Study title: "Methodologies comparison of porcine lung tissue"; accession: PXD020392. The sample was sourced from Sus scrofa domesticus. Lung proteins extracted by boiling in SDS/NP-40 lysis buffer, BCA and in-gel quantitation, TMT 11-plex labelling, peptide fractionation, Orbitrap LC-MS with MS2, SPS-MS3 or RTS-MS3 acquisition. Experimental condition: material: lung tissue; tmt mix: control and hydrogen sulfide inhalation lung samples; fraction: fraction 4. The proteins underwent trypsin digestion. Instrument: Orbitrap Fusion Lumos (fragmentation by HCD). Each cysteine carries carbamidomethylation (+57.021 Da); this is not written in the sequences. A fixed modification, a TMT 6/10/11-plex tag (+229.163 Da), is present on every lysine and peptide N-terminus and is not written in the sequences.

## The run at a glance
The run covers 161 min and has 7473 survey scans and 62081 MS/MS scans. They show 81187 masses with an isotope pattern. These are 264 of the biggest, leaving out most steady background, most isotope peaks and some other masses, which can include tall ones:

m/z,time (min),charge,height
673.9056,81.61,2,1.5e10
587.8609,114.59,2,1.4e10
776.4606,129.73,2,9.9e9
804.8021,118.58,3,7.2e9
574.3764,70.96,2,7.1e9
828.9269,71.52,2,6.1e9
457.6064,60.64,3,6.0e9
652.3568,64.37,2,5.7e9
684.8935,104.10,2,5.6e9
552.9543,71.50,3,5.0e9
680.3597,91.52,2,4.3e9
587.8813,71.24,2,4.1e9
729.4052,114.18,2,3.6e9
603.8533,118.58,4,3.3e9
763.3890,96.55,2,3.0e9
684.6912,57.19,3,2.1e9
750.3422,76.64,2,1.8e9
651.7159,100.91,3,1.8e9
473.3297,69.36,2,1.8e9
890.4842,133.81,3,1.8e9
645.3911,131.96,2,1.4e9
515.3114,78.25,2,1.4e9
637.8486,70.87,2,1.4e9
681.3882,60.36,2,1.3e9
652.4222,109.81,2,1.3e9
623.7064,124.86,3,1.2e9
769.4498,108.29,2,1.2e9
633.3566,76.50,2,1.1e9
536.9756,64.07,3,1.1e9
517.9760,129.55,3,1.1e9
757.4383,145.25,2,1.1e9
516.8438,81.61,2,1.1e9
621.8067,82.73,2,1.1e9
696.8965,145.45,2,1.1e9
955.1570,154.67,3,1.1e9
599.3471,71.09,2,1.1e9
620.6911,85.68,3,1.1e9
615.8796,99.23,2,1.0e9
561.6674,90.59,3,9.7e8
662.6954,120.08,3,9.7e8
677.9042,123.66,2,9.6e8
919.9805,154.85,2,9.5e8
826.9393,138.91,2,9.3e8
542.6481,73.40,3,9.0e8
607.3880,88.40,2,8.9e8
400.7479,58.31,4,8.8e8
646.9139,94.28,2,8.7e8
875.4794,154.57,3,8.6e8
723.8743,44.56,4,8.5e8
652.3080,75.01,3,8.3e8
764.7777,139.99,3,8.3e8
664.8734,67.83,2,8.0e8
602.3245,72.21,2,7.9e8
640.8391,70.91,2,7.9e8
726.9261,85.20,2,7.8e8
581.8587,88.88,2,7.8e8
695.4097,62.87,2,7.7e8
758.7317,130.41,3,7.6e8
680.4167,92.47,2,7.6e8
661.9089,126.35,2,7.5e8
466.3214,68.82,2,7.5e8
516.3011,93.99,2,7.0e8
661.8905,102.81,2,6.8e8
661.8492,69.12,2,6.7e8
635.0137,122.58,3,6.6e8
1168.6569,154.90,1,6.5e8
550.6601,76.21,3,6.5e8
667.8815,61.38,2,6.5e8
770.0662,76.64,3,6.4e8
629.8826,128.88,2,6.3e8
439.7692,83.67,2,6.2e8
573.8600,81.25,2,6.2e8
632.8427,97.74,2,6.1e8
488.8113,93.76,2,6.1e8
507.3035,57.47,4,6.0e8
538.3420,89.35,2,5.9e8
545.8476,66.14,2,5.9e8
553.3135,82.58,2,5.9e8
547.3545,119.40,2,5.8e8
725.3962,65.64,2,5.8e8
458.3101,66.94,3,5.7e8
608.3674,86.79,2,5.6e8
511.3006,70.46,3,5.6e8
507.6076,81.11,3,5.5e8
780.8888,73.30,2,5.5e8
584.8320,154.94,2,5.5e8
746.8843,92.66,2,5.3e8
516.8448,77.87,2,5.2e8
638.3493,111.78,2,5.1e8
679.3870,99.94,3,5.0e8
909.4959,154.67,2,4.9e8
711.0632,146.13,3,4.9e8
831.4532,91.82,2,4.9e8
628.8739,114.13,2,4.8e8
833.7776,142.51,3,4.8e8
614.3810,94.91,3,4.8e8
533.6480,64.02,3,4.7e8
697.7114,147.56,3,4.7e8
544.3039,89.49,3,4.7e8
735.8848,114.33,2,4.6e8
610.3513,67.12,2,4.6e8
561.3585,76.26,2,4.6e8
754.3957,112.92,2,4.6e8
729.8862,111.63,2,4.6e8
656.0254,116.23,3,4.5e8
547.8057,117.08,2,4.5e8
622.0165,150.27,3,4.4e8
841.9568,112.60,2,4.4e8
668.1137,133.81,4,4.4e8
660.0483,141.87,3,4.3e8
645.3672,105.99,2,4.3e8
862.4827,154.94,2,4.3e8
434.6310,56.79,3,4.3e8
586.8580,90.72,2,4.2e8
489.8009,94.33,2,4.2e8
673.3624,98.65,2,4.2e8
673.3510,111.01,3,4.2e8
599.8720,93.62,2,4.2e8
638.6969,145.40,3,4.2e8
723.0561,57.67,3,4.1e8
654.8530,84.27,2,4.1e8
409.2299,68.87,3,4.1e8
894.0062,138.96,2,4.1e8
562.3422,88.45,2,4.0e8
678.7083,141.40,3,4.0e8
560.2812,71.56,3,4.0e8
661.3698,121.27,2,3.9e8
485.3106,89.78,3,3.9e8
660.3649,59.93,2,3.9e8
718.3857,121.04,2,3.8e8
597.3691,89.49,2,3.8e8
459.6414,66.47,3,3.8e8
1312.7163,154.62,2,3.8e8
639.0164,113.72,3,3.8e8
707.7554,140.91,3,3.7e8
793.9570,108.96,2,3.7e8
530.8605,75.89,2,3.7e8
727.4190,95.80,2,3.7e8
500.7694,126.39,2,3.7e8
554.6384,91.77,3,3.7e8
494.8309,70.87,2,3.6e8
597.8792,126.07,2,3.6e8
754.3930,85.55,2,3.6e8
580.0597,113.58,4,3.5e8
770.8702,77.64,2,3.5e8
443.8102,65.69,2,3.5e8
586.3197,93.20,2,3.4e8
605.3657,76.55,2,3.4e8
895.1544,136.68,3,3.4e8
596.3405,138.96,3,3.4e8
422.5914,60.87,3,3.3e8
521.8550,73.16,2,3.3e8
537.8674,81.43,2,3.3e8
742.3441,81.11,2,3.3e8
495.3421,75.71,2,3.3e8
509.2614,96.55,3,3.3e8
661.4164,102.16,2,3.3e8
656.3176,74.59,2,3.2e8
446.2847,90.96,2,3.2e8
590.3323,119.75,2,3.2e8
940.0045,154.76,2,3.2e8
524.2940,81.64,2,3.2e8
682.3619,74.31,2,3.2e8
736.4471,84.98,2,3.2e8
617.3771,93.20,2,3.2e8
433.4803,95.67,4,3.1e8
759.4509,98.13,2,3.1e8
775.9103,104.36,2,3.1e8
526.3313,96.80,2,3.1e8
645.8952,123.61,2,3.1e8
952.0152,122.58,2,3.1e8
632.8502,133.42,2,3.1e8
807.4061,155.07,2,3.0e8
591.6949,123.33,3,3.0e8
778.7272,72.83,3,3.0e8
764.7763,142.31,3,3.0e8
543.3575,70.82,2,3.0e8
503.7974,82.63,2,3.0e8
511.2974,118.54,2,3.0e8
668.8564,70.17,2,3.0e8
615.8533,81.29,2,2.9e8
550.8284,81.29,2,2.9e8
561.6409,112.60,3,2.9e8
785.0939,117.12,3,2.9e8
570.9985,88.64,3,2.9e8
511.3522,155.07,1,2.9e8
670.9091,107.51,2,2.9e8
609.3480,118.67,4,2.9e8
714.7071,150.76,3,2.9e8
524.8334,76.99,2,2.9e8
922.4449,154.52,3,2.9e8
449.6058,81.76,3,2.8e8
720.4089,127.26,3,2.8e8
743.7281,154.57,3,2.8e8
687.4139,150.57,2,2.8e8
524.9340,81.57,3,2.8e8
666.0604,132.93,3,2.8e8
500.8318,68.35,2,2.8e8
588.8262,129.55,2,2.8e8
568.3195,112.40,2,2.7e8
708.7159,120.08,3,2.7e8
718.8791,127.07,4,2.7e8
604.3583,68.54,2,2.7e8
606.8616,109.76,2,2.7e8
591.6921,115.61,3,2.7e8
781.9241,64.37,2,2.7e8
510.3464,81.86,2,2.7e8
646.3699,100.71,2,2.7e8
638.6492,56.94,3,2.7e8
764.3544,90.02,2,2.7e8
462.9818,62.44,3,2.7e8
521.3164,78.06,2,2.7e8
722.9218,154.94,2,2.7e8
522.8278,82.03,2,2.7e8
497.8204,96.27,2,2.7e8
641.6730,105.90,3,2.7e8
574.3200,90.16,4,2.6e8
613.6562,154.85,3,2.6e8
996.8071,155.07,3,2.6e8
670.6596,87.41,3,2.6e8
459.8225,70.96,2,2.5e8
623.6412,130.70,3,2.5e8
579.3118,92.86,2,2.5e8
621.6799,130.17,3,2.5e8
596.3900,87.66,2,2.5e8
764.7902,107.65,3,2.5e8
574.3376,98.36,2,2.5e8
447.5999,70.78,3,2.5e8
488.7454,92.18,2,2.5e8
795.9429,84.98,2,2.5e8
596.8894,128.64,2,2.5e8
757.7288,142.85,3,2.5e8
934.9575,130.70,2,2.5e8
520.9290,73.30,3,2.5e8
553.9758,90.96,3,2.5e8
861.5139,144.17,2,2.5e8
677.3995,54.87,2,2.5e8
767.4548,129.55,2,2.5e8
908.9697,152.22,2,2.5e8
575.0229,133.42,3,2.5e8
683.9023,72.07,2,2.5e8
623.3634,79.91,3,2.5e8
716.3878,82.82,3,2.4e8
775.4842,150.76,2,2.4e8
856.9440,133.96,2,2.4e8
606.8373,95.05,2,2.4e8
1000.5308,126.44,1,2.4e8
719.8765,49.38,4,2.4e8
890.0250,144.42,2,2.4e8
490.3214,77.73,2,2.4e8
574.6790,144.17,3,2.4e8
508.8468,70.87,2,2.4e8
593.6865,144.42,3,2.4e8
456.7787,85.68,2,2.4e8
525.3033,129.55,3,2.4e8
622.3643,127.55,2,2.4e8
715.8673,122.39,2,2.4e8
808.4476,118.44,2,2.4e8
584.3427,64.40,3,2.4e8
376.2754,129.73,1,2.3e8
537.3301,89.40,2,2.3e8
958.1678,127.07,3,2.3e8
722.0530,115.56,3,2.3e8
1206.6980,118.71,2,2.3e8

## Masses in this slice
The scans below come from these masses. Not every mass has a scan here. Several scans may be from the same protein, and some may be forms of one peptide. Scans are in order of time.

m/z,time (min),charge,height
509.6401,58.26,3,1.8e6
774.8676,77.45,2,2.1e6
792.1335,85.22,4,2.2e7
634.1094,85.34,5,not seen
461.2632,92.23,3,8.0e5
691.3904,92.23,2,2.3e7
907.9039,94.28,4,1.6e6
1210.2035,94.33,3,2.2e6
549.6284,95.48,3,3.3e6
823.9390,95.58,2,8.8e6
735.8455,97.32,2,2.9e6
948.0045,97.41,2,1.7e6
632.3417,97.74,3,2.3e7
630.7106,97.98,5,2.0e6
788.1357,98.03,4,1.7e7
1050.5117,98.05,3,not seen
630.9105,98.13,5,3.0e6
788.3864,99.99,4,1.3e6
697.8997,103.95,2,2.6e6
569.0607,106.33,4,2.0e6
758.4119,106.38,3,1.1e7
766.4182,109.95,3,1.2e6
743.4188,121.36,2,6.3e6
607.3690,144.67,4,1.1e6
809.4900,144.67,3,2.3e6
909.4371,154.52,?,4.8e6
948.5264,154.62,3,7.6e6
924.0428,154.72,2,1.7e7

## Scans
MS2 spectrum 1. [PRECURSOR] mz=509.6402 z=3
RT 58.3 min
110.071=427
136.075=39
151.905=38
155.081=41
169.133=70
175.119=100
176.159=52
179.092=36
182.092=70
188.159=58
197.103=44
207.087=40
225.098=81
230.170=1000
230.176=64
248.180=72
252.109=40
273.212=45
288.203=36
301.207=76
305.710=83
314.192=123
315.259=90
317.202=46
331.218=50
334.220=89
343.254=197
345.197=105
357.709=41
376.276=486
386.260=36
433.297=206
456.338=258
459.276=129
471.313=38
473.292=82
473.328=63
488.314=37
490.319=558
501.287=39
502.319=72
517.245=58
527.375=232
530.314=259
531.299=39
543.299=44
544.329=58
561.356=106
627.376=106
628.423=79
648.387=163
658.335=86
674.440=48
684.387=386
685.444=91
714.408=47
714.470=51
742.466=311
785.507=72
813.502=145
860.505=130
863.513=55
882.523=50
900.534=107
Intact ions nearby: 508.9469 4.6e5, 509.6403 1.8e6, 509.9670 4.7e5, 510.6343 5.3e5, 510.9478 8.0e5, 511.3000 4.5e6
Rank 1: ILATGGASHNK
How sure: high, 99%
Protein: Xylulose kinase (XYLB, A0A4X1TXF3)
Peak labels: Imm-H at 110.071; internal SH-CO at 197.103; internal SH-H2O at 207.087; internal SH at 225.098; whole tag at 230.170; internal HN at 252.109; y3^2 at 314.192; a1 at 315.259; b1 at 343.254; y4^2 at 357.709; y1 at 376.276; b2 at 456.338; y2-NH3 at 473.292; y2 at 490.319; b3 at 527.375; y3 at 627.376; b4 at 628.423; b5 at 685.444; y4 at 714.408; a6 at 714.470; b6 at 742.466; a7 at 785.507; b7 at 813.502; b8-H2O at 882.523; b8 at 900.534

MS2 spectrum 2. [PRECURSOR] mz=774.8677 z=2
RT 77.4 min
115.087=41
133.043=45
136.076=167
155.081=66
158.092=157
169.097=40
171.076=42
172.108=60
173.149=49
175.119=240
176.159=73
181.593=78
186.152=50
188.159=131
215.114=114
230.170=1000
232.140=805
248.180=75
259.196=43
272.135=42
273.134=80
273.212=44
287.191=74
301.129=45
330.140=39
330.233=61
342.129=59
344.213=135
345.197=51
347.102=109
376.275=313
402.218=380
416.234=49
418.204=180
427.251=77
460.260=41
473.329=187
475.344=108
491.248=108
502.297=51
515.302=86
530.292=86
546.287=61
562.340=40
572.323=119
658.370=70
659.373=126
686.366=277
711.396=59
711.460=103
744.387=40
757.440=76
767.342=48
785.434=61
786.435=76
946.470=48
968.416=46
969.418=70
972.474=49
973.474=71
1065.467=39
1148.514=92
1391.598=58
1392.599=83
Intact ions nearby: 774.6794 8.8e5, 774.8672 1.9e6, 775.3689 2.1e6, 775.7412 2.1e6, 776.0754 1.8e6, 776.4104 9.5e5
Rank 1: GDLGNVCADADGR
How sure: high, 99%
Protein: Copper chaperone for superoxide dismutase (CCS, Q6PWT7)
Peak labels: Imm-C(cam) at 133.043; y1-NH3 at 158.092; y1 at 175.119; y2-NH3 at 215.114; whole tag at 230.170; y2 at 232.140; a1 at 259.196; b1 at 287.191; y3-NH3 at 330.140; internal CAD at 347.102; b2 at 402.218; y4 at 418.204; b3 at 515.302; b4 at 572.323; a5 at 658.370; b5 at 686.366; a6 at 757.440; b6 at 785.434

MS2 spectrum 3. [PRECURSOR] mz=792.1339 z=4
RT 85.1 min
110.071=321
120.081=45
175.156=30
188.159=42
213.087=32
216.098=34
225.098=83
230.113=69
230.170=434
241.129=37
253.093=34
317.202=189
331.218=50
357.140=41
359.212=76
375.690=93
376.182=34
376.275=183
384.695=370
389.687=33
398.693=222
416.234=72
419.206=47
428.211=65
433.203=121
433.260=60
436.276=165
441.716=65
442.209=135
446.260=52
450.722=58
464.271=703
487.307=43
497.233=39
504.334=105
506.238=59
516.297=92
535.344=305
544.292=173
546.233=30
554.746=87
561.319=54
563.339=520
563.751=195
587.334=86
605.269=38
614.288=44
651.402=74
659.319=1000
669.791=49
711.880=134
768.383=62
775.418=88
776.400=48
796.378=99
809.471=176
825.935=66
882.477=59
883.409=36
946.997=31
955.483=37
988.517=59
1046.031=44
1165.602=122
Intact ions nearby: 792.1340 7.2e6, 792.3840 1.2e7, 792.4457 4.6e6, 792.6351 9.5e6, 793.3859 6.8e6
Rank 1: EGQDHSQDM(+15.99)ELVETRPSGDGTFQK
How sure: high, 99%
Protein: MHC class I antigen (SLA-1, Q8HX64)
Peak labels: Imm-H at 110.071; Imm-F at 120.081; internal SQ at 216.098; internal HS at 225.098; whole tag at 230.170; internal DH at 253.093; a1 at 331.218; internal PSGD at 357.140; b1 at 359.212; y1 at 376.275; b5-H2O^2 at 389.687; b5^2 at 398.693; b2 at 416.234; b6-H2O^2 at 433.203; b6^2 at 442.209; y2-NH3 at 487.307; b7-H2O^2 at 497.233; y2 at 504.334; b7^2 at 506.238; a3 at 516.297; b3 at 544.292; b8-H2O^2 at 554.746; b8^2 at 563.751; y3 at 651.402; b4 at 659.319; y11^2 at 711.880; a5 at 768.383; y12^2 at 776.400; b5 at 796.378; y5 at 809.471; y13^2 at 825.935; y14^2 at 882.477; b6 at 883.409; y15^2 at 946.997; y9 at 1165.602

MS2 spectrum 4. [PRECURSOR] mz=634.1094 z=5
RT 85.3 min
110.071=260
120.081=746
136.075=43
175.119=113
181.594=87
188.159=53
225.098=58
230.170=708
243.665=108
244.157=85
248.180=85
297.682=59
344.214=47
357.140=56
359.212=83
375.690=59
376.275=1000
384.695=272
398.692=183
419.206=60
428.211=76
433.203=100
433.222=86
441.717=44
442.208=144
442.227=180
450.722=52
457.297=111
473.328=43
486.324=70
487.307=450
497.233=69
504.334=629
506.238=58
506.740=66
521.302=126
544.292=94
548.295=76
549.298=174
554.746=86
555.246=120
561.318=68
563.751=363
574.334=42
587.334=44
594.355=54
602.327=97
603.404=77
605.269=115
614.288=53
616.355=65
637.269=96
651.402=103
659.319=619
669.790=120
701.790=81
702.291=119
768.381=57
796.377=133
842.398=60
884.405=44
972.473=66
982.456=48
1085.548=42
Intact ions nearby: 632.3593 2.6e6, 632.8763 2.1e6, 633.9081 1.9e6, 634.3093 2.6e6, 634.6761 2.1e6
Rank 1: EGQDHSQDM(+15.99)ELVETRPSGDGTFQK at M+1
How sure: high, 98%
Protein: MHC class I antigen (SLA-1, Q8HX64)
Peak labels: Imm-H at 110.071; Imm-F at 120.081; internal HS at 225.098; whole tag at 230.170; y2-NH3^2 at 244.157; internal PSGD at 357.140; b1 at 359.212; y1 at 376.275; b5^2 at 398.692; b6-H2O^2 at 433.203; b6^2 at 442.208; y2-H2O at 486.324; y2-NH3 at 487.307; b7-H2O^2 at 497.233; y2 at 504.334; b7^2 at 506.238; b7^2 iso1 at 506.740; b3 at 544.292; b8-H2O^2 at 554.746; b8-H2O^2 iso1 at 555.246; b8^2 at 563.751; b9^2 at 637.269; y3 at 651.402; b4 at 659.319; b10^2 at 701.790; b10^2 iso1 at 702.291; a5 at 768.381; b5 at 796.377

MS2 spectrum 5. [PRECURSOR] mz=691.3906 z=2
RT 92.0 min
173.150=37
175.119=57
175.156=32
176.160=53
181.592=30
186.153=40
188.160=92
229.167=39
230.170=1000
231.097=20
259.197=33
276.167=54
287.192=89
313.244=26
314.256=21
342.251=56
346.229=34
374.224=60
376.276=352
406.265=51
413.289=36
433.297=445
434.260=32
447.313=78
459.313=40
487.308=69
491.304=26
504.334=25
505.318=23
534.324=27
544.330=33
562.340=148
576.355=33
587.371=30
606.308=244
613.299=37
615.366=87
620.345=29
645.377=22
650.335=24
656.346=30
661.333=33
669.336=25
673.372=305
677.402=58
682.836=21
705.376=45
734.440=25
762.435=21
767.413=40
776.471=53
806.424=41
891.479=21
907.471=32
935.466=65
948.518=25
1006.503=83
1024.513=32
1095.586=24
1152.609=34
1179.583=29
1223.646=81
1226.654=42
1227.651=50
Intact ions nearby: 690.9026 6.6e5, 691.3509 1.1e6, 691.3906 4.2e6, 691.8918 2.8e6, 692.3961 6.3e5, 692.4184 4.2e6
Rank 1: GFGDVTEAK
How sure: high, 99%
Protein: Ubiquitin associated protein 2-like (UBAP2L, A0A0B8RVE3)
Peak labels: whole tag at 230.170; a1 at 259.197; b1 at 287.192; y1 at 376.276; a2 at 406.265; b2 at 434.260; y2 at 447.313; y3 at 576.355; b4 at 606.308; y4 at 677.402; b5 at 705.376; y5 at 776.471; b6 at 806.424; a7 at 907.471; b7 at 935.466; y7 at 948.518; b8 at 1006.503; y8 at 1095.586

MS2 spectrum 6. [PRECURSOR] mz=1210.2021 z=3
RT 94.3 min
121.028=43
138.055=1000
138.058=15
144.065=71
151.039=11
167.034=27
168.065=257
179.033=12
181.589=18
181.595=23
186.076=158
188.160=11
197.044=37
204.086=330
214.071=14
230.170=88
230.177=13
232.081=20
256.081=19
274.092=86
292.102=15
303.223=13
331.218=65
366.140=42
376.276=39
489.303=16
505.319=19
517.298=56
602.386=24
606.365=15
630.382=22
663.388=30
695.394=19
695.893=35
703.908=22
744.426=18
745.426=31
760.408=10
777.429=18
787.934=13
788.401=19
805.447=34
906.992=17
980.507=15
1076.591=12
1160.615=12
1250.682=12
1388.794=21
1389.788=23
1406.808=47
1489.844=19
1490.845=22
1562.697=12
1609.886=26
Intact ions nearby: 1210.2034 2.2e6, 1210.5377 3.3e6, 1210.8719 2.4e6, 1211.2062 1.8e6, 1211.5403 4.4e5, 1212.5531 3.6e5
Rank 1: TWINGTEK carrying about 2222 Da of N-glycan of unsettled composition
How sure: fairly high, 90%
Protein: Intercellular adhesion molecule 1 (ICAM1, A0A4X1V553)
Peak labels: ox HexNAc fragment at 138.055; ox HexNAc fragment at 144.065; ox HexNAc-2H2O at 168.065; ox HexNAc-H2O at 186.076; ox HexNAc at 204.086; whole tag at 230.170; ox NeuAc-H2O at 274.092; ox NeuAc at 292.102; a1 at 303.223; b1 at 331.218; ox HexHexNAc at 366.140; y1 at 376.276; a2 at 489.303; y2 at 505.319; b2 at 517.298; a3 at 602.386; y3 at 606.365; b3 at 630.382; y4 at 663.388; Y0^2 at 703.908; b4 at 744.426; y5-NH3 at 760.408; y5 at 777.429; Y1^2 at 805.447; Y2^2 at 906.992; y7 at 1076.591; Y0 at 1406.808; Y1 at 1609.886

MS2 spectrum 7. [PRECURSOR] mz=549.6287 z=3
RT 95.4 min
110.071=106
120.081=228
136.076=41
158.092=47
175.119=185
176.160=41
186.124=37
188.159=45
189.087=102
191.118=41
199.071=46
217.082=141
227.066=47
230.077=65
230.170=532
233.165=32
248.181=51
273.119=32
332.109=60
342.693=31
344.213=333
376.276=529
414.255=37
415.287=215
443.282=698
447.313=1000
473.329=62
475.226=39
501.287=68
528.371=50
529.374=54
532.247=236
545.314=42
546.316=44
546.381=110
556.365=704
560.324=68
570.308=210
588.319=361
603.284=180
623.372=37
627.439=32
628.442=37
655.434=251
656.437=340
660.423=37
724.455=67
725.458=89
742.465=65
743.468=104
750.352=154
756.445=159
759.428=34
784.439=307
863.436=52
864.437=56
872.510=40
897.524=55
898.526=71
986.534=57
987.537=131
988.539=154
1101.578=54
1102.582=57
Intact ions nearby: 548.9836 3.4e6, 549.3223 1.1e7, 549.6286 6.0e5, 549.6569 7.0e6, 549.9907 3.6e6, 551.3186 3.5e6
Rank 1: PSSSPVIFAGGQDR
How sure: high, 99%
Protein: Poly(rC) binding protein 2 (PCBP2, A0A5G2QDP8)
Peak labels: Imm-F at 120.081; y1-NH3 at 158.092; y1 at 175.119; whole tag at 230.170; y2-NH3 at 273.119; b2 at 414.255; y4 at 475.226; b3 at 501.287; y5 at 532.247; a4 at 560.324; b4-H2O at 570.308; b4 at 588.319; y6 at 603.284; y7 at 750.352; a6 at 756.445; b6 at 784.439; y8 at 863.436; y8 iso1 at 864.437; b7 at 897.524

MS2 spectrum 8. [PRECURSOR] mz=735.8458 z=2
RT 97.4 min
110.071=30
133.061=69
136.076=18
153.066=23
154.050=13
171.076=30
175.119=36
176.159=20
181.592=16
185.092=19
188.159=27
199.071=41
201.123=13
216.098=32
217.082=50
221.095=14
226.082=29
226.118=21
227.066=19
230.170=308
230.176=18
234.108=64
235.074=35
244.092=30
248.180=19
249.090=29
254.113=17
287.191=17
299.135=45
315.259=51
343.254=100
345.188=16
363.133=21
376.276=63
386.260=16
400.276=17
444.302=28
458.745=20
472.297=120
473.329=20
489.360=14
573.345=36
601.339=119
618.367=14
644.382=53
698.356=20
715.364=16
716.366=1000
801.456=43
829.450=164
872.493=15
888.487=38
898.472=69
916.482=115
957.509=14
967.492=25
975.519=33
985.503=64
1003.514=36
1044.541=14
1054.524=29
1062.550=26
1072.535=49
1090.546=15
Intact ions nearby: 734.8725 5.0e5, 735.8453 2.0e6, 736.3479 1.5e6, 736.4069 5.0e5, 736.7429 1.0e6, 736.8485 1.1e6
Rank 1: LEEDISSSM(+15.99)TN
How sure: high, 99%
Protein: Poly(rC) binding protein 2 (PCBP2, A0A5G2QDP8)
Peak labels: y1 at 133.061; internal IS at 201.123; y2-H2O at 216.098; y2-NH3 at 217.082; internal M(+15.99)T-CO at 221.095; whole tag at 230.170; y2 at 234.108; internal SM(+15.99) at 235.074; internal M(+15.99)T at 249.090; a1 at 315.259; b1 at 343.254; y3-H2O at 363.133; a2 at 444.302; b2 at 472.297; a3 at 573.345; b3 at 601.339; b4-H2O at 698.356; b4 at 716.366; a5 at 801.456; b5 at 829.450; a6 at 888.487; b6-H2O at 898.472; b6 at 916.482; a7 at 975.519; b7-H2O at 985.503; b7 at 1003.514; a8 at 1062.550; b8-H2O at 1072.535; b8 at 1090.546

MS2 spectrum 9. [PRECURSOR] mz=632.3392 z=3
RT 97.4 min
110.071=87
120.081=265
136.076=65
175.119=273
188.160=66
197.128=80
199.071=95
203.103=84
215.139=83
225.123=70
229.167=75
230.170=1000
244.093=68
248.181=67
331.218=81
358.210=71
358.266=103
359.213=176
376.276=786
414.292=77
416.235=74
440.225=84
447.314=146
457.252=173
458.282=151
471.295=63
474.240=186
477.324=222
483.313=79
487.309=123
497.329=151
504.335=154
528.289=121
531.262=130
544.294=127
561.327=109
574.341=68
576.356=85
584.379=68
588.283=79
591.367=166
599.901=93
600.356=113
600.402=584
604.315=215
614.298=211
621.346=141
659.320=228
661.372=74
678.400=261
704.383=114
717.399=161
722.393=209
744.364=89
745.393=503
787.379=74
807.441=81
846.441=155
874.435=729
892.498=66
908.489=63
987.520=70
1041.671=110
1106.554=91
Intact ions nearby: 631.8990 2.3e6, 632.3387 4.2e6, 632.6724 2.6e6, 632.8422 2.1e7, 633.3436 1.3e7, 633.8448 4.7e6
Rank 1: EDGTLELTESNTK
How sure: high, 99%
Protein: Protein 4.2 (A0A8D1MWJ5)
Peak labels: whole tag at 230.170; a1 at 331.218; y1-H2O at 358.266; b1 at 359.213; y1 at 376.276; b2 at 474.240; y2 at 477.324; b3 at 531.262; y3-NH3 at 574.341; y3 at 591.367; b4-H2O at 614.298; y4-NH3 at 661.372; y4 at 678.400; a5 at 717.399; b5 at 745.393; y5 at 807.441; a6 at 846.441; b6 at 874.435; y6 at 908.489; b7 at 987.520

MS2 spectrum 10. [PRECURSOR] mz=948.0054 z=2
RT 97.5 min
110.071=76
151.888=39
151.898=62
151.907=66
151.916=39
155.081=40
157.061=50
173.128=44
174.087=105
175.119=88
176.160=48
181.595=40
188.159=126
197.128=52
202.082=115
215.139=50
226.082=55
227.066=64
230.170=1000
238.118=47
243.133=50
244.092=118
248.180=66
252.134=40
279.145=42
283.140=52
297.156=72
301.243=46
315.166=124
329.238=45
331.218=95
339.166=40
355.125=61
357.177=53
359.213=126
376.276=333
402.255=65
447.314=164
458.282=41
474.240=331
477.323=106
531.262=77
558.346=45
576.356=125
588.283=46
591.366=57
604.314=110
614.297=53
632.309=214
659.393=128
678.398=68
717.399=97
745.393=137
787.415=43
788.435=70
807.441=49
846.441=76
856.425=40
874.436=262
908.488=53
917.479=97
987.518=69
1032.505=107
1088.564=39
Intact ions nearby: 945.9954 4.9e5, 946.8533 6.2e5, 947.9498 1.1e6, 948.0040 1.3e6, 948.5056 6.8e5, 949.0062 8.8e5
Same neutral mass as scan 9, at another charge and at about the same time. The peaks in common include scan 9's b6, b7, y1, y2, y3, y4, y5 and y6.
Rank 1: EDGTLELTESNTK
How sure: high, 99%
Protein: Protein 4.2 (A0A8D1MWJ5)
Peak labels: whole tag at 230.170; a1 at 331.218; b1 at 359.213; y1 at 376.276; b2 at 474.240; y2 at 477.323; b3 at 531.262; y3 at 591.366; a4 at 604.314; b4-H2O at 614.297; b4 at 632.309; y4 at 678.398; a5 at 717.399; b5 at 745.393; y5 at 807.441; a6 at 846.441; b6-H2O at 856.425; b6 at 874.436; y6 at 908.488; b7 at 987.518; b8 at 1088.564

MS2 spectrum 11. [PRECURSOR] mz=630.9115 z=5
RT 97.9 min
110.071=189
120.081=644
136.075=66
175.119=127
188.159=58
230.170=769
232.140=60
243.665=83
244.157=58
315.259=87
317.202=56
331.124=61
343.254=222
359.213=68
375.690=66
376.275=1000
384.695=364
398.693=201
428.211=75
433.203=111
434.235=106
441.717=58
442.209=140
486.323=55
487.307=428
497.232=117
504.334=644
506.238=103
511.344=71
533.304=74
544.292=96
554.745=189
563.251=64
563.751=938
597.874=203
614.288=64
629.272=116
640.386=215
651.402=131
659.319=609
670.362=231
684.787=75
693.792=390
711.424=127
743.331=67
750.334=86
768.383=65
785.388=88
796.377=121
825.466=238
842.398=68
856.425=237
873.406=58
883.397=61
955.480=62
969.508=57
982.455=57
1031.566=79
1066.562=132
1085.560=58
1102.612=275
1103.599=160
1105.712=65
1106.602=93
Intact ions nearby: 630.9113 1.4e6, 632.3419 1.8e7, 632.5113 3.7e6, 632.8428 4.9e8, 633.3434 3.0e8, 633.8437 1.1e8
Rank 1: EGQDHSQDMELVETRPSGDGTFQK at M+1
How sure: high, 99%
Protein: MHC class I antigen (SLA-1, Q8HX64)
Peak labels: Imm-H at 110.071; Imm-F at 120.081; whole tag at 230.170; y2-NH3^2 at 244.157; internal SQD at 331.124; b1 at 359.213; y1 at 376.275; b5^2 at 398.693; b6-H2O^2 at 433.203; b6^2 at 442.209; y2-H2O at 486.323; y2-NH3 at 487.307; b7-H2O^2 at 497.232; y2 at 504.334; b7^2 at 506.238; b3 at 544.292; b8-H2O^2 at 554.745; b8^2 at 563.751; b9^2 at 629.272; y3 at 651.402; b4 at 659.319; b10-H2O^2 at 684.787; b10^2 at 693.792; b11^2 at 750.334; a5 at 768.383; y19^3 at 785.388; b5 at 796.377

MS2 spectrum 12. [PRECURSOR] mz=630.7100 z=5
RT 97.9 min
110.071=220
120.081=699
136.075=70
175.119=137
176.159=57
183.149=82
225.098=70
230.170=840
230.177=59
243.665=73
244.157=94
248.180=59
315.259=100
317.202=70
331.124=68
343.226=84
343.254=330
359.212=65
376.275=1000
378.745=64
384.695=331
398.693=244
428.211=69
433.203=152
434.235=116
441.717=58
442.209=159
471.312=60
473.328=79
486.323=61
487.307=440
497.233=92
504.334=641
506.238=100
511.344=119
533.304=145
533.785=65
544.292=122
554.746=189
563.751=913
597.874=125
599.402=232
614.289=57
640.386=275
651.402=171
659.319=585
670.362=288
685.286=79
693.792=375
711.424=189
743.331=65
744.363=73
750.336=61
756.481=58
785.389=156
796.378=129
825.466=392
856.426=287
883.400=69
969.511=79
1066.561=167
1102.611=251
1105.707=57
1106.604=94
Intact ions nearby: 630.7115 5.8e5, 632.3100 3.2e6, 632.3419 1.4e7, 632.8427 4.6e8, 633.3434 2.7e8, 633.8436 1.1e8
Relative to scan 3, this peptide measures about 15.99 Da lighter. Recurring here: scan 3's b5, b5^2, b6^2, b7^2, b8^2, y1, y2 and y3.
Rank 1: EGQDHSQDMELVETRPSGDGTFQK
How sure: high, 99%
Protein: MHC class I antigen (SLA-1, Q8HX64)
Peak labels: Imm-H at 110.071; Imm-F at 120.081; internal HS at 225.098; whole tag at 230.170; y2-NH3^2 at 244.157; internal SQD at 331.124; b1 at 359.212; y1 at 376.275; b5^2 at 398.693; b6-H2O^2 at 433.203; b6^2 at 442.209; y2-H2O at 486.323; y2-NH3 at 487.307; b7-H2O^2 at 497.233; y2 at 504.334; b7^2 at 506.238; b3 at 544.292; b8-H2O^2 at 554.746; b8^2 at 563.751; y3 at 651.402; b4 at 659.319; b10-NH3^2 at 685.286; b10^2 at 693.792; b11^2 at 750.336; y19^3 at 785.389; b5 at 796.378

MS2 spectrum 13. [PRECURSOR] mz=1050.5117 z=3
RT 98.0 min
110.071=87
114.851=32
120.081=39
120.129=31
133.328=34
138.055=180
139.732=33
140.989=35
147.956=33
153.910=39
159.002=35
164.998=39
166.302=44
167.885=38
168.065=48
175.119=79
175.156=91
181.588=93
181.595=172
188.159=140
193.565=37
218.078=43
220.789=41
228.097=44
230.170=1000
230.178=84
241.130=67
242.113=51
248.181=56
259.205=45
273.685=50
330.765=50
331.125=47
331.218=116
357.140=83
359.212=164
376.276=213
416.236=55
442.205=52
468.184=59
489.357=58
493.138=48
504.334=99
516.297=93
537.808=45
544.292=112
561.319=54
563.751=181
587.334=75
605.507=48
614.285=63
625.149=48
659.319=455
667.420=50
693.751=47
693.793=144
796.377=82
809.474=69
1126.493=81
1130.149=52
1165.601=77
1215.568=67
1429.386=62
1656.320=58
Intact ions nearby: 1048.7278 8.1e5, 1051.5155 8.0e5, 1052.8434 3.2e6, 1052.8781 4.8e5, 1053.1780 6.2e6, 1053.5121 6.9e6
The same neutral mass as scan 12, in a different charge state and at about the same time. Recurring here: scan 12's b3, b4, b5, b6^2, b8^2, b10^2, y1 and y2.
Rank 1: EGQDHSQDMELVETRPSGDGTFQK
How sure: high, 99%
Protein: MHC class I antigen (SLA-1, Q8HX64)
Peak labels: Imm-H at 110.071; Imm-F at 120.081; whole tag at 230.170; internal PSG at 242.113; internal SQD at 331.125; a1 at 331.218; internal PSGD at 357.140; b1 at 359.212; y1 at 376.276; b2 at 416.236; b6^2 at 442.205; internal QDHS at 468.184; y2 at 504.334; a3 at 516.297; b3 at 544.292; b8^2 at 563.751; b4 at 659.319; b10^2 at 693.793; b5 at 796.377; y5 at 809.474; b8 at 1126.493; y9 at 1165.601

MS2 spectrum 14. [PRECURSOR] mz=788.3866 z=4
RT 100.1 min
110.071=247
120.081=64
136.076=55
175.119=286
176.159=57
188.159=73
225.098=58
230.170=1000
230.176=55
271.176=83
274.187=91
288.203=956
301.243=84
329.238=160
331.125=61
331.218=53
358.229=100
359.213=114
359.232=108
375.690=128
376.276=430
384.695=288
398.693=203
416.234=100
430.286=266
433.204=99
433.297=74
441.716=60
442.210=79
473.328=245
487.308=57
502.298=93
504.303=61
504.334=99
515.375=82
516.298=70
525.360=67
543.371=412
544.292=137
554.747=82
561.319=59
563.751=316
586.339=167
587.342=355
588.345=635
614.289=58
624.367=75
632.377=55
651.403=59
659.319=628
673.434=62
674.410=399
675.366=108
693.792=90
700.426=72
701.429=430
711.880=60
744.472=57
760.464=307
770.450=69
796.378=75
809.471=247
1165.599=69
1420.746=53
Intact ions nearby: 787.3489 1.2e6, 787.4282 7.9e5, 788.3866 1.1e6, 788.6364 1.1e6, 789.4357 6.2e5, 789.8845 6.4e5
Rank 1: EGQDHSQDMELVETRPSGDGTFQK at M+1
How sure: high, 99%
Protein: MHC class I antigen (SLA-1, Q8HX64)
Peak labels: Imm-H at 110.071; Imm-F at 120.081; whole tag at 230.170; internal SQD at 331.125; a1 at 331.218; b1 at 359.213; y1 at 376.276; b5^2 at 398.693; b2 at 416.234; b6-H2O^2 at 433.204; b6^2 at 442.210; y2-NH3 at 487.308; y2 at 504.334; a3 at 516.298; b3 at 544.292; b8-H2O^2 at 554.747; b8^2 at 563.751; y3 at 651.403; b4 at 659.319; b10^2 at 693.792; y11^2 at 711.880; b5 at 796.378; y5 at 809.471; y9 at 1165.599

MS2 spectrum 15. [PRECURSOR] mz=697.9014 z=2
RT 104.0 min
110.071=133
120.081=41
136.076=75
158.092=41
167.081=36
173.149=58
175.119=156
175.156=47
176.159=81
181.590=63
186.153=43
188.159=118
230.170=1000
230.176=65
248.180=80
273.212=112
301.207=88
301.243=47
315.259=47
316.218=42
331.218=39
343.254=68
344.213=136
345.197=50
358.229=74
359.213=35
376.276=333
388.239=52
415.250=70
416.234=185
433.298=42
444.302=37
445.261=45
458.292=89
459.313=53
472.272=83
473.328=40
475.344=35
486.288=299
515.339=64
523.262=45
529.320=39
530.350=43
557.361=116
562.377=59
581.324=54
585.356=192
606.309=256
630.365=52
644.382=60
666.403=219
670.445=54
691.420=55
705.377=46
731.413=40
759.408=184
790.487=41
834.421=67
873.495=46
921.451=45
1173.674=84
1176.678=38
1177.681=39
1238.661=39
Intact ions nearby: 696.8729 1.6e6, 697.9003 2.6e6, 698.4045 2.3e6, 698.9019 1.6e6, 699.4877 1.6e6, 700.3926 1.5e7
Rank 1: ADLTELM(+15.99)K
How sure: medium, 80%
Protein: Microsomal glutathione S-transferase 1 (MGST1, P79382), if the peptide is right
Peak labels: whole tag at 230.170; a1 at 273.212; b1 at 301.207; y1 at 376.276; a2 at 388.239; b2 at 416.234; y2-CH4SO at 459.313; b3 at 529.320; b4 at 630.365; a5 at 731.413; b5 at 759.408
Probable second peptide in the scan: NFDVESVK [z=2] - y2 at 475.344; y3 at 562.377; b3 at 606.309; y4 at 691.420; b4 at 705.377; y5 at 790.487; b5 at 834.421; b6 at 921.451

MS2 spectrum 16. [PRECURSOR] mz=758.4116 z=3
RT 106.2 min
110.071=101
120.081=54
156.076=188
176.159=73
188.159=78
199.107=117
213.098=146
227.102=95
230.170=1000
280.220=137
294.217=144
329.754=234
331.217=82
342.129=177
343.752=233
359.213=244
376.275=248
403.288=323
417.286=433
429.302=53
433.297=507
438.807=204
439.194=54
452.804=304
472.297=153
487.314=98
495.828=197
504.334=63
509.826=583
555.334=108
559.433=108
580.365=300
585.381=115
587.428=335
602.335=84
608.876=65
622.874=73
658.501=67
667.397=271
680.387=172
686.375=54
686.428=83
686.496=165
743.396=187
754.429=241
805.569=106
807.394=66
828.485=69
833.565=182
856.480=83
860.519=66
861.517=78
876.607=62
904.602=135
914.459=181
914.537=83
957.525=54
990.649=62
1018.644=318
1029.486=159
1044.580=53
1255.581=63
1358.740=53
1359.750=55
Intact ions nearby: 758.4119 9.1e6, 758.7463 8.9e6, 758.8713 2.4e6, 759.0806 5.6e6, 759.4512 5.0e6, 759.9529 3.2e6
Rank 1: KVFANPEDCSSFGK
How sure: high, 99%
Protein: Microsomal glutathione S-transferase 1 (MGST1, P79382)
Peak labels: Imm-F at 120.081; internal PE-CO at 199.107; internal PE at 227.102; whole tag at 230.170; b1^2 at 294.217; internal PED at 342.129; b2^2 at 343.752; y1 at 376.275; b3^2 at 417.286; y2 at 433.297; b4^2 at 452.804; b5^2 at 509.826; a1 at 559.433; y3 at 580.365; b1 at 587.428; b7^2 at 622.874; a2 at 658.501; y4 at 667.397; b8^2 at 680.387; b2 at 686.496; y5 at 754.429; a3 at 805.569; b3 at 833.565; a4 at 876.607; b4 at 904.602; y6 at 914.459; a5 at 990.649; b5 at 1018.644; y7 at 1029.486; y9 at 1255.581

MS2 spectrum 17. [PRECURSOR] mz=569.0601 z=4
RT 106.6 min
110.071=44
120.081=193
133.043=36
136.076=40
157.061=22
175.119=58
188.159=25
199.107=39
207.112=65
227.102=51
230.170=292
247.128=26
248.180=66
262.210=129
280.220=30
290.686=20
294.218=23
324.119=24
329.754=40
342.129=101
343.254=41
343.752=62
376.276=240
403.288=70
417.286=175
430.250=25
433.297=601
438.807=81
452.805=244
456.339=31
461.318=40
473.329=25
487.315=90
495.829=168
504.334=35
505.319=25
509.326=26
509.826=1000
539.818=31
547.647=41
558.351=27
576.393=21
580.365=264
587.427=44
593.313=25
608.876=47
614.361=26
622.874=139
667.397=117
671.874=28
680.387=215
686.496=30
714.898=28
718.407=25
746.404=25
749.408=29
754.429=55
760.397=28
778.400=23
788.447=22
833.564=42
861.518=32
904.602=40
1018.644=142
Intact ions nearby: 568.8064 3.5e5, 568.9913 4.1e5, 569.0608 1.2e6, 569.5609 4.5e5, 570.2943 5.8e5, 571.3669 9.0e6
The same neutral mass as scan 16, at another charge and at about the same time. Shared peaks include scan 16's b5^2, b7^2, b8^2, y1, y2, y3, y4 and y5.
Rank 1: KVFANPEDCSSFGK
How sure: high, 99%
Protein: Microsomal glutathione S-transferase 1 (MGST1, P79382)
Peak labels: Imm-F at 120.081; Imm-C(cam) at 133.043; internal PE-CO at 199.107; internal PE at 227.102; whole tag at 230.170; y3^2 at 290.686; b1^2 at 294.218; internal PED-H2O at 324.119; internal PED at 342.129; b2^2 at 343.752; y1 at 376.276; b3^2 at 417.286; y2 at 433.297; b4^2 at 452.805; b5^2 at 509.826; b6^2 at 558.351; y3 at 580.365; b1 at 587.427; b7-NH3^2 at 614.361; b7^2 at 622.874; y4 at 667.397; b8-NH3^2 at 671.874; b8^2 at 680.387; b2 at 686.496; y5 at 754.429; b9^2 at 760.397; b3 at 833.564; b4 at 904.602; b5 at 1018.644

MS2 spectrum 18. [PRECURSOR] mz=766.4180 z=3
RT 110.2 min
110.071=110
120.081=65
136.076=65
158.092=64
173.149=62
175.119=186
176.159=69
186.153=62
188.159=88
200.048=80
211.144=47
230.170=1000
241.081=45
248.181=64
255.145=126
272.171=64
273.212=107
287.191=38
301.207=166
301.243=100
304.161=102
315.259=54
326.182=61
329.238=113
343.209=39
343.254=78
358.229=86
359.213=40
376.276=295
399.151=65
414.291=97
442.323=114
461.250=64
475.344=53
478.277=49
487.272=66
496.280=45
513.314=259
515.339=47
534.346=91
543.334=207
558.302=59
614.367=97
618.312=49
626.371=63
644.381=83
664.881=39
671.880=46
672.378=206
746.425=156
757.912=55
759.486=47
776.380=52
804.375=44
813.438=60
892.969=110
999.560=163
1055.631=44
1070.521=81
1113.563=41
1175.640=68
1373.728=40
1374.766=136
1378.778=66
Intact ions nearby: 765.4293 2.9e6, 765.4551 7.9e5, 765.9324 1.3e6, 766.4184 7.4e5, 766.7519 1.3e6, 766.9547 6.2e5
Rank 1: ALEEPAN(+0.98)DIKEDAVAPR
How sure: fairly high, 95%
Protein: Endothelial cell adhesion molecule (A0A8D1MYX6)
Peak labels: y1-NH3 at 158.092; y1 at 175.119; whole tag at 230.170; y2-NH3 at 255.145; y2 at 272.171; a1 at 273.212; b1 at 301.207; y3-NH3 at 326.182; y3 at 343.209; internal PAN(+0.98)D at 399.151; b2 at 414.291; y5 at 513.314; a3 at 515.339; b3 at 543.334; y9^2 at 614.367; a4 at 644.381; y10^2 at 671.880; b4 at 672.378; y13^2 at 813.438; b12^2 at 892.969; b8 at 1070.521

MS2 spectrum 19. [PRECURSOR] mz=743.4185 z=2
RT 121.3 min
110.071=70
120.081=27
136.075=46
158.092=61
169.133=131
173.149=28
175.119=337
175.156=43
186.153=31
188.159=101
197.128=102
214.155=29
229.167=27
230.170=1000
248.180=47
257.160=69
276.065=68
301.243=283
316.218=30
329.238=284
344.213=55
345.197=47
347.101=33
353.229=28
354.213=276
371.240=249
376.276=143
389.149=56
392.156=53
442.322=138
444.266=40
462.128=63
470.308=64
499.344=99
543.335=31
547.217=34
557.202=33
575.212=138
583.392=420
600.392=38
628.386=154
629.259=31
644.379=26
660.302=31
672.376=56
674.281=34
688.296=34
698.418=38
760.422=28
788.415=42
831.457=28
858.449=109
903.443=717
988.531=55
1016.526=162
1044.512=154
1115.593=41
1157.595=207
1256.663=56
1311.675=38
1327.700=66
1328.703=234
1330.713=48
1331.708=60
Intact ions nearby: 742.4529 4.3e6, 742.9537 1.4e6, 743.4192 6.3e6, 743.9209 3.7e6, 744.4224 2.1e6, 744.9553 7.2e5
Rank 1: VLGECDLVPVR
How sure: high, 99%
Protein: Protein 4.2 (A0A8D1MWJ5)
Peak labels: y1-NH3 at 158.092; internal VP-CO at 169.133; y1 at 175.119; internal VP at 197.128; whole tag at 230.170; y2-NH3 at 257.160; internal CD at 276.065; a1 at 301.243; b1 at 329.238; internal GEC at 347.101; y3-H2O at 353.229; y3-NH3 at 354.213; y3 at 371.240; internal CDL at 389.149; b2 at 442.322; internal GECD at 462.128; y4 at 470.308; b3 at 499.344; y5 at 583.392; a4 at 600.392; b4 at 628.386; y6 at 698.418; a5 at 760.422; b5 at 788.415; y7 at 858.449; b6 at 903.443; a7 at 988.531; b7 at 1016.526; y9 at 1044.512; b8 at 1115.593; y10 at 1157.595

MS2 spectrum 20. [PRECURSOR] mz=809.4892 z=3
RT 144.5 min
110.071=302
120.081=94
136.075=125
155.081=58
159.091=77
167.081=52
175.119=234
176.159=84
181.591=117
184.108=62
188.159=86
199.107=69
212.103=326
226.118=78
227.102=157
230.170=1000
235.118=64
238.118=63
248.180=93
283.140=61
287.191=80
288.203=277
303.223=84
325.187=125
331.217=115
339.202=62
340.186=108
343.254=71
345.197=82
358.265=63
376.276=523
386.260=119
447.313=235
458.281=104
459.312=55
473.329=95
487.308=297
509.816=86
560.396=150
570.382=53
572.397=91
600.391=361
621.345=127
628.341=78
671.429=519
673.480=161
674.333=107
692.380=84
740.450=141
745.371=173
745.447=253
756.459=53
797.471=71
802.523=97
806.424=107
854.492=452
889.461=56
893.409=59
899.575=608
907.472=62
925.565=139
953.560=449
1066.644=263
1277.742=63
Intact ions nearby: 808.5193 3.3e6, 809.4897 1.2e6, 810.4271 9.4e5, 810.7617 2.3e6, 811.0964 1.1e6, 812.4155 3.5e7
Rank 1: GVTIAS(-18.01)GGVLPNIHPELLAK
How sure: fairly high, 90%
Protein: MacroH2A.1 histone (MACROH2A1, A0A4X1UYY5)
Peak labels: Imm-H at 110.071; internal PN-CO at 184.108; internal PE-CO at 199.107; internal PN at 212.103; internal PE at 227.102; whole tag at 230.170; internal HP at 235.118; internal S(-18.01)GGV at 283.140; b1 at 287.191; internal LPN at 325.187; internal PEL at 340.186; a2 at 358.265; y1 at 376.276; b2 at 386.260; y2 at 447.313; a3 at 459.312; b3 at 487.308; y7-H2O^2 at 509.816; y3 at 560.396; a4 at 572.397; b4 at 600.391; b5 at 671.429; y4 at 673.480; b6 at 740.450; b7 at 797.471; y5 at 802.523; b8 at 854.492; y6 at 899.575; a9 at 925.565; b9 at 953.560; b10 at 1066.644; b12 at 1277.742

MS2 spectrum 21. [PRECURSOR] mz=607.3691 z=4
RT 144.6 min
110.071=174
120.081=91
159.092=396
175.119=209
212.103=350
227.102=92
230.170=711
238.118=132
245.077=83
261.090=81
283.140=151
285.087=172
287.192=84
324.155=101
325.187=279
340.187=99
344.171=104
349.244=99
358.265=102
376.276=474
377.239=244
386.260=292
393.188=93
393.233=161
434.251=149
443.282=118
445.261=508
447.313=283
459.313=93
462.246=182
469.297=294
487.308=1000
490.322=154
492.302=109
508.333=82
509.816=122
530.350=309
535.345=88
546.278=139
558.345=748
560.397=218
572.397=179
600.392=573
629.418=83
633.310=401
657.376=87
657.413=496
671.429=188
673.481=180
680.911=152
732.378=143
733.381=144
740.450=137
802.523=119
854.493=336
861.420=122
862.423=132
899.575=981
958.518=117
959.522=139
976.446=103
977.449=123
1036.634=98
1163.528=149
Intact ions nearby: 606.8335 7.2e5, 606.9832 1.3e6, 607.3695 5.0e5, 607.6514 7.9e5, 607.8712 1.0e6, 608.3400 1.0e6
The same neutral mass as scan 20, in a different charge state and at about the same time. The peaks in common include scan 20's b6, b8, y1, y2, y3, y4, y5 and y6.
Rank 1: GVTIAS(-18.01)GGVLPNIHPELLAK
How sure: fairly high, 85%
Protein: MacroH2A.1 histone (MACROH2A1, A0A4X1UYY5)
Peak labels: Imm-H at 110.071; internal PN at 212.103; internal PE at 227.102; whole tag at 230.170; internal S(-18.01)GGV at 283.140; b1 at 287.192; internal LPN at 325.187; internal PEL at 340.187; a2 at 358.265; y1 at 376.276; b2 at 386.260; y2 at 447.313; a3 at 459.313; internal PNIH at 462.246; b3-H2O at 469.297; b3 at 487.308; y7-H2O^2 at 509.816; y3 at 560.397; a4 at 572.397; b4 at 600.392; b5 at 671.429; y4 at 673.481; y10^2 at 680.911; b6 at 740.450; y5 at 802.523; b8 at 854.493; y6 at 899.575; y7 at 1036.634

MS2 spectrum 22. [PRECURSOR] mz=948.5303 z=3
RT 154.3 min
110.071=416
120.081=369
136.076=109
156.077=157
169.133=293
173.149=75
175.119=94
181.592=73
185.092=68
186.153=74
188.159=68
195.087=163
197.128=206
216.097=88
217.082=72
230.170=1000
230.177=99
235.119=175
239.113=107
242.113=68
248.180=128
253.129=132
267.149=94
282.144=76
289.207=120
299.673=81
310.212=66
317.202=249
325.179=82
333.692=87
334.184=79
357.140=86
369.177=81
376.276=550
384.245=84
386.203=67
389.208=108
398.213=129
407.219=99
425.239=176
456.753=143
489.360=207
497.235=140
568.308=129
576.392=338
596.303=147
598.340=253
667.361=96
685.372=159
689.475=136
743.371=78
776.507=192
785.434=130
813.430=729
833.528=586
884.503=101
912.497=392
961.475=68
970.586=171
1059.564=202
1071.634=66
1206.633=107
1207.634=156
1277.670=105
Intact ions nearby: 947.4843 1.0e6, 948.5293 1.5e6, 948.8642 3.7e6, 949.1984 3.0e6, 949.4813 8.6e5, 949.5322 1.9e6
Rank 1: SPPSSQVFFAPVLDATHGSLSLK
How sure: high, 99%
Protein: Endothelial cell adhesion molecule (A0A8D1MYX6)
Peak labels: Imm-H at 110.071; Imm-F at 120.081; internal PV-CO at 169.133; internal PS at 185.092; internal HG at 195.087; internal PV at 197.128; internal SQ at 216.097; whole tag at 230.170; internal TH at 239.113; internal PPS at 282.144; a1 at 289.207; internal PVL at 310.212; b1 at 317.202; internal PPSS at 369.177; y1 at 376.276; internal PVLD at 425.239; y2 at 489.360; internal PPSSQ at 497.235; y3 at 576.392; internal PPSSQV at 596.303; b4 at 598.340; b5-H2O at 667.361; b5 at 685.372; y4 at 689.475; y5 at 776.507; a6 at 785.434; b6 at 813.430; y6 at 833.528; y15-NH3^2 at 884.503; b7 at 912.497; y7 at 970.586; b8 at 1059.564; y8 at 1071.634; b9 at 1206.633; b9 iso1 at 1207.634; b10 at 1277.670

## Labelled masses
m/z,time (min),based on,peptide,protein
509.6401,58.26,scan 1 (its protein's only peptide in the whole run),ILATGGASHNK,XYLB (rests on one peptide)
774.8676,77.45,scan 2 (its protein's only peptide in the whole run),GDLGNVCADADGR,CCS (rests on one peptide)
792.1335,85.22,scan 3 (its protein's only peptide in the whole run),EGQDHSQDM(+15.99)ELVETRPSGDGTFQK,SLA-1 (rests on one peptide)
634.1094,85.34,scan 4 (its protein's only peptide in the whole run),EGQDHSQDM(+15.99)ELVETRPSGDGTFQK at M+1,SLA-1 (rests on one peptide)
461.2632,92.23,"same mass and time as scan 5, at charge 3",GFGDVTEAK,UBAP2L
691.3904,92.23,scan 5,GFGDVTEAK,UBAP2L
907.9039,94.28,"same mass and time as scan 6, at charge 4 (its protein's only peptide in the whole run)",TWINGTEK plus an N-glycan near 2222 Da; its composition is open,ICAM1 (rests on one peptide)
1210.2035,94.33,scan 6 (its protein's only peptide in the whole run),TWINGTEK carrying about 2222 Da of N-glycan of unsettled composition,ICAM1 (rests on one peptide)
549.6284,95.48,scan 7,PSSSPVIFAGGQDR,PCBP2
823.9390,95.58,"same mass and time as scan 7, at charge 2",PSSSPVIFAGGQDR,PCBP2
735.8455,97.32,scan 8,LEEDISSSM(+15.99)TN,PCBP2
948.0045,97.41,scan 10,EDGTLELTESNTK,Protein 4.2 (A0A8D1MWJ5)
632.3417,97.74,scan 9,EDGTLELTESNTK,Protein 4.2 (A0A8D1MWJ5)
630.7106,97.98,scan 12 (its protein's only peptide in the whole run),EGQDHSQDMELVETRPSGDGTFQK,SLA-1 (rests on one peptide)
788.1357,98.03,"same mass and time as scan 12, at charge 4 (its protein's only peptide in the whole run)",EGQDHSQDMELVETRPSGDGTFQK,SLA-1 (rests on one peptide)
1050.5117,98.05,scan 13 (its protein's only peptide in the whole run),EGQDHSQDMELVETRPSGDGTFQK,SLA-1 (rests on one peptide)
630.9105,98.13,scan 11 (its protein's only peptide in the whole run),EGQDHSQDMELVETRPSGDGTFQK at M+1,SLA-1 (rests on one peptide)
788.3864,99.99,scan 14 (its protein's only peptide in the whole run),EGQDHSQDMELVETRPSGDGTFQK at M+1,SLA-1 (rests on one peptide)
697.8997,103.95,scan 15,ADLTELM(+15.99)K (uncertain),"MGST1, if the peptide is right"
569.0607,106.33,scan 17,KVFANPEDCSSFGK,MGST1
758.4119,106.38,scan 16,KVFANPEDCSSFGK,MGST1
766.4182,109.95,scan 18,ALEEPAN(+0.98)DIKEDAVAPR,Endothelial cell adhesion molecule (A0A8D1MYX6)
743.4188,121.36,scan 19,VLGECDLVPVR,Protein 4.2 (A0A8D1MWJ5)
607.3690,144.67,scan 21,GVTIAS(-18.01)GGVLPNIHPELLAK,MACROH2A1
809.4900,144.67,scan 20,GVTIAS(-18.01)GGVLPNIHPELLAK,MACROH2A1
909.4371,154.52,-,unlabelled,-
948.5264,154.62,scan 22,SPPSSQVFFAPVLDATHGSLSLK,Endothelial cell adhesion molecule (A0A8D1MYX6)
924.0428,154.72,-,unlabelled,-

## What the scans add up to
- Scans 7 and 8: 2 peptides of Poly(rC) binding protein 2 (PCBP2, A0A5G2QDP8). These scans cover residues 79-89 and 182-195 of its 467 residues.
- Scans 9, 10 and 19: 2 peptides of Protein 4.2 (A0A8D1MWJ5). These scans cover residues 358-368 and 399-411 of its 688 residues.
- Scans 18 and 22: 2 peptides of Endothelial cell adhesion molecule (A0A8D1MYX6). These scans cover residues 194-216 and 281-297 of its 394 residues.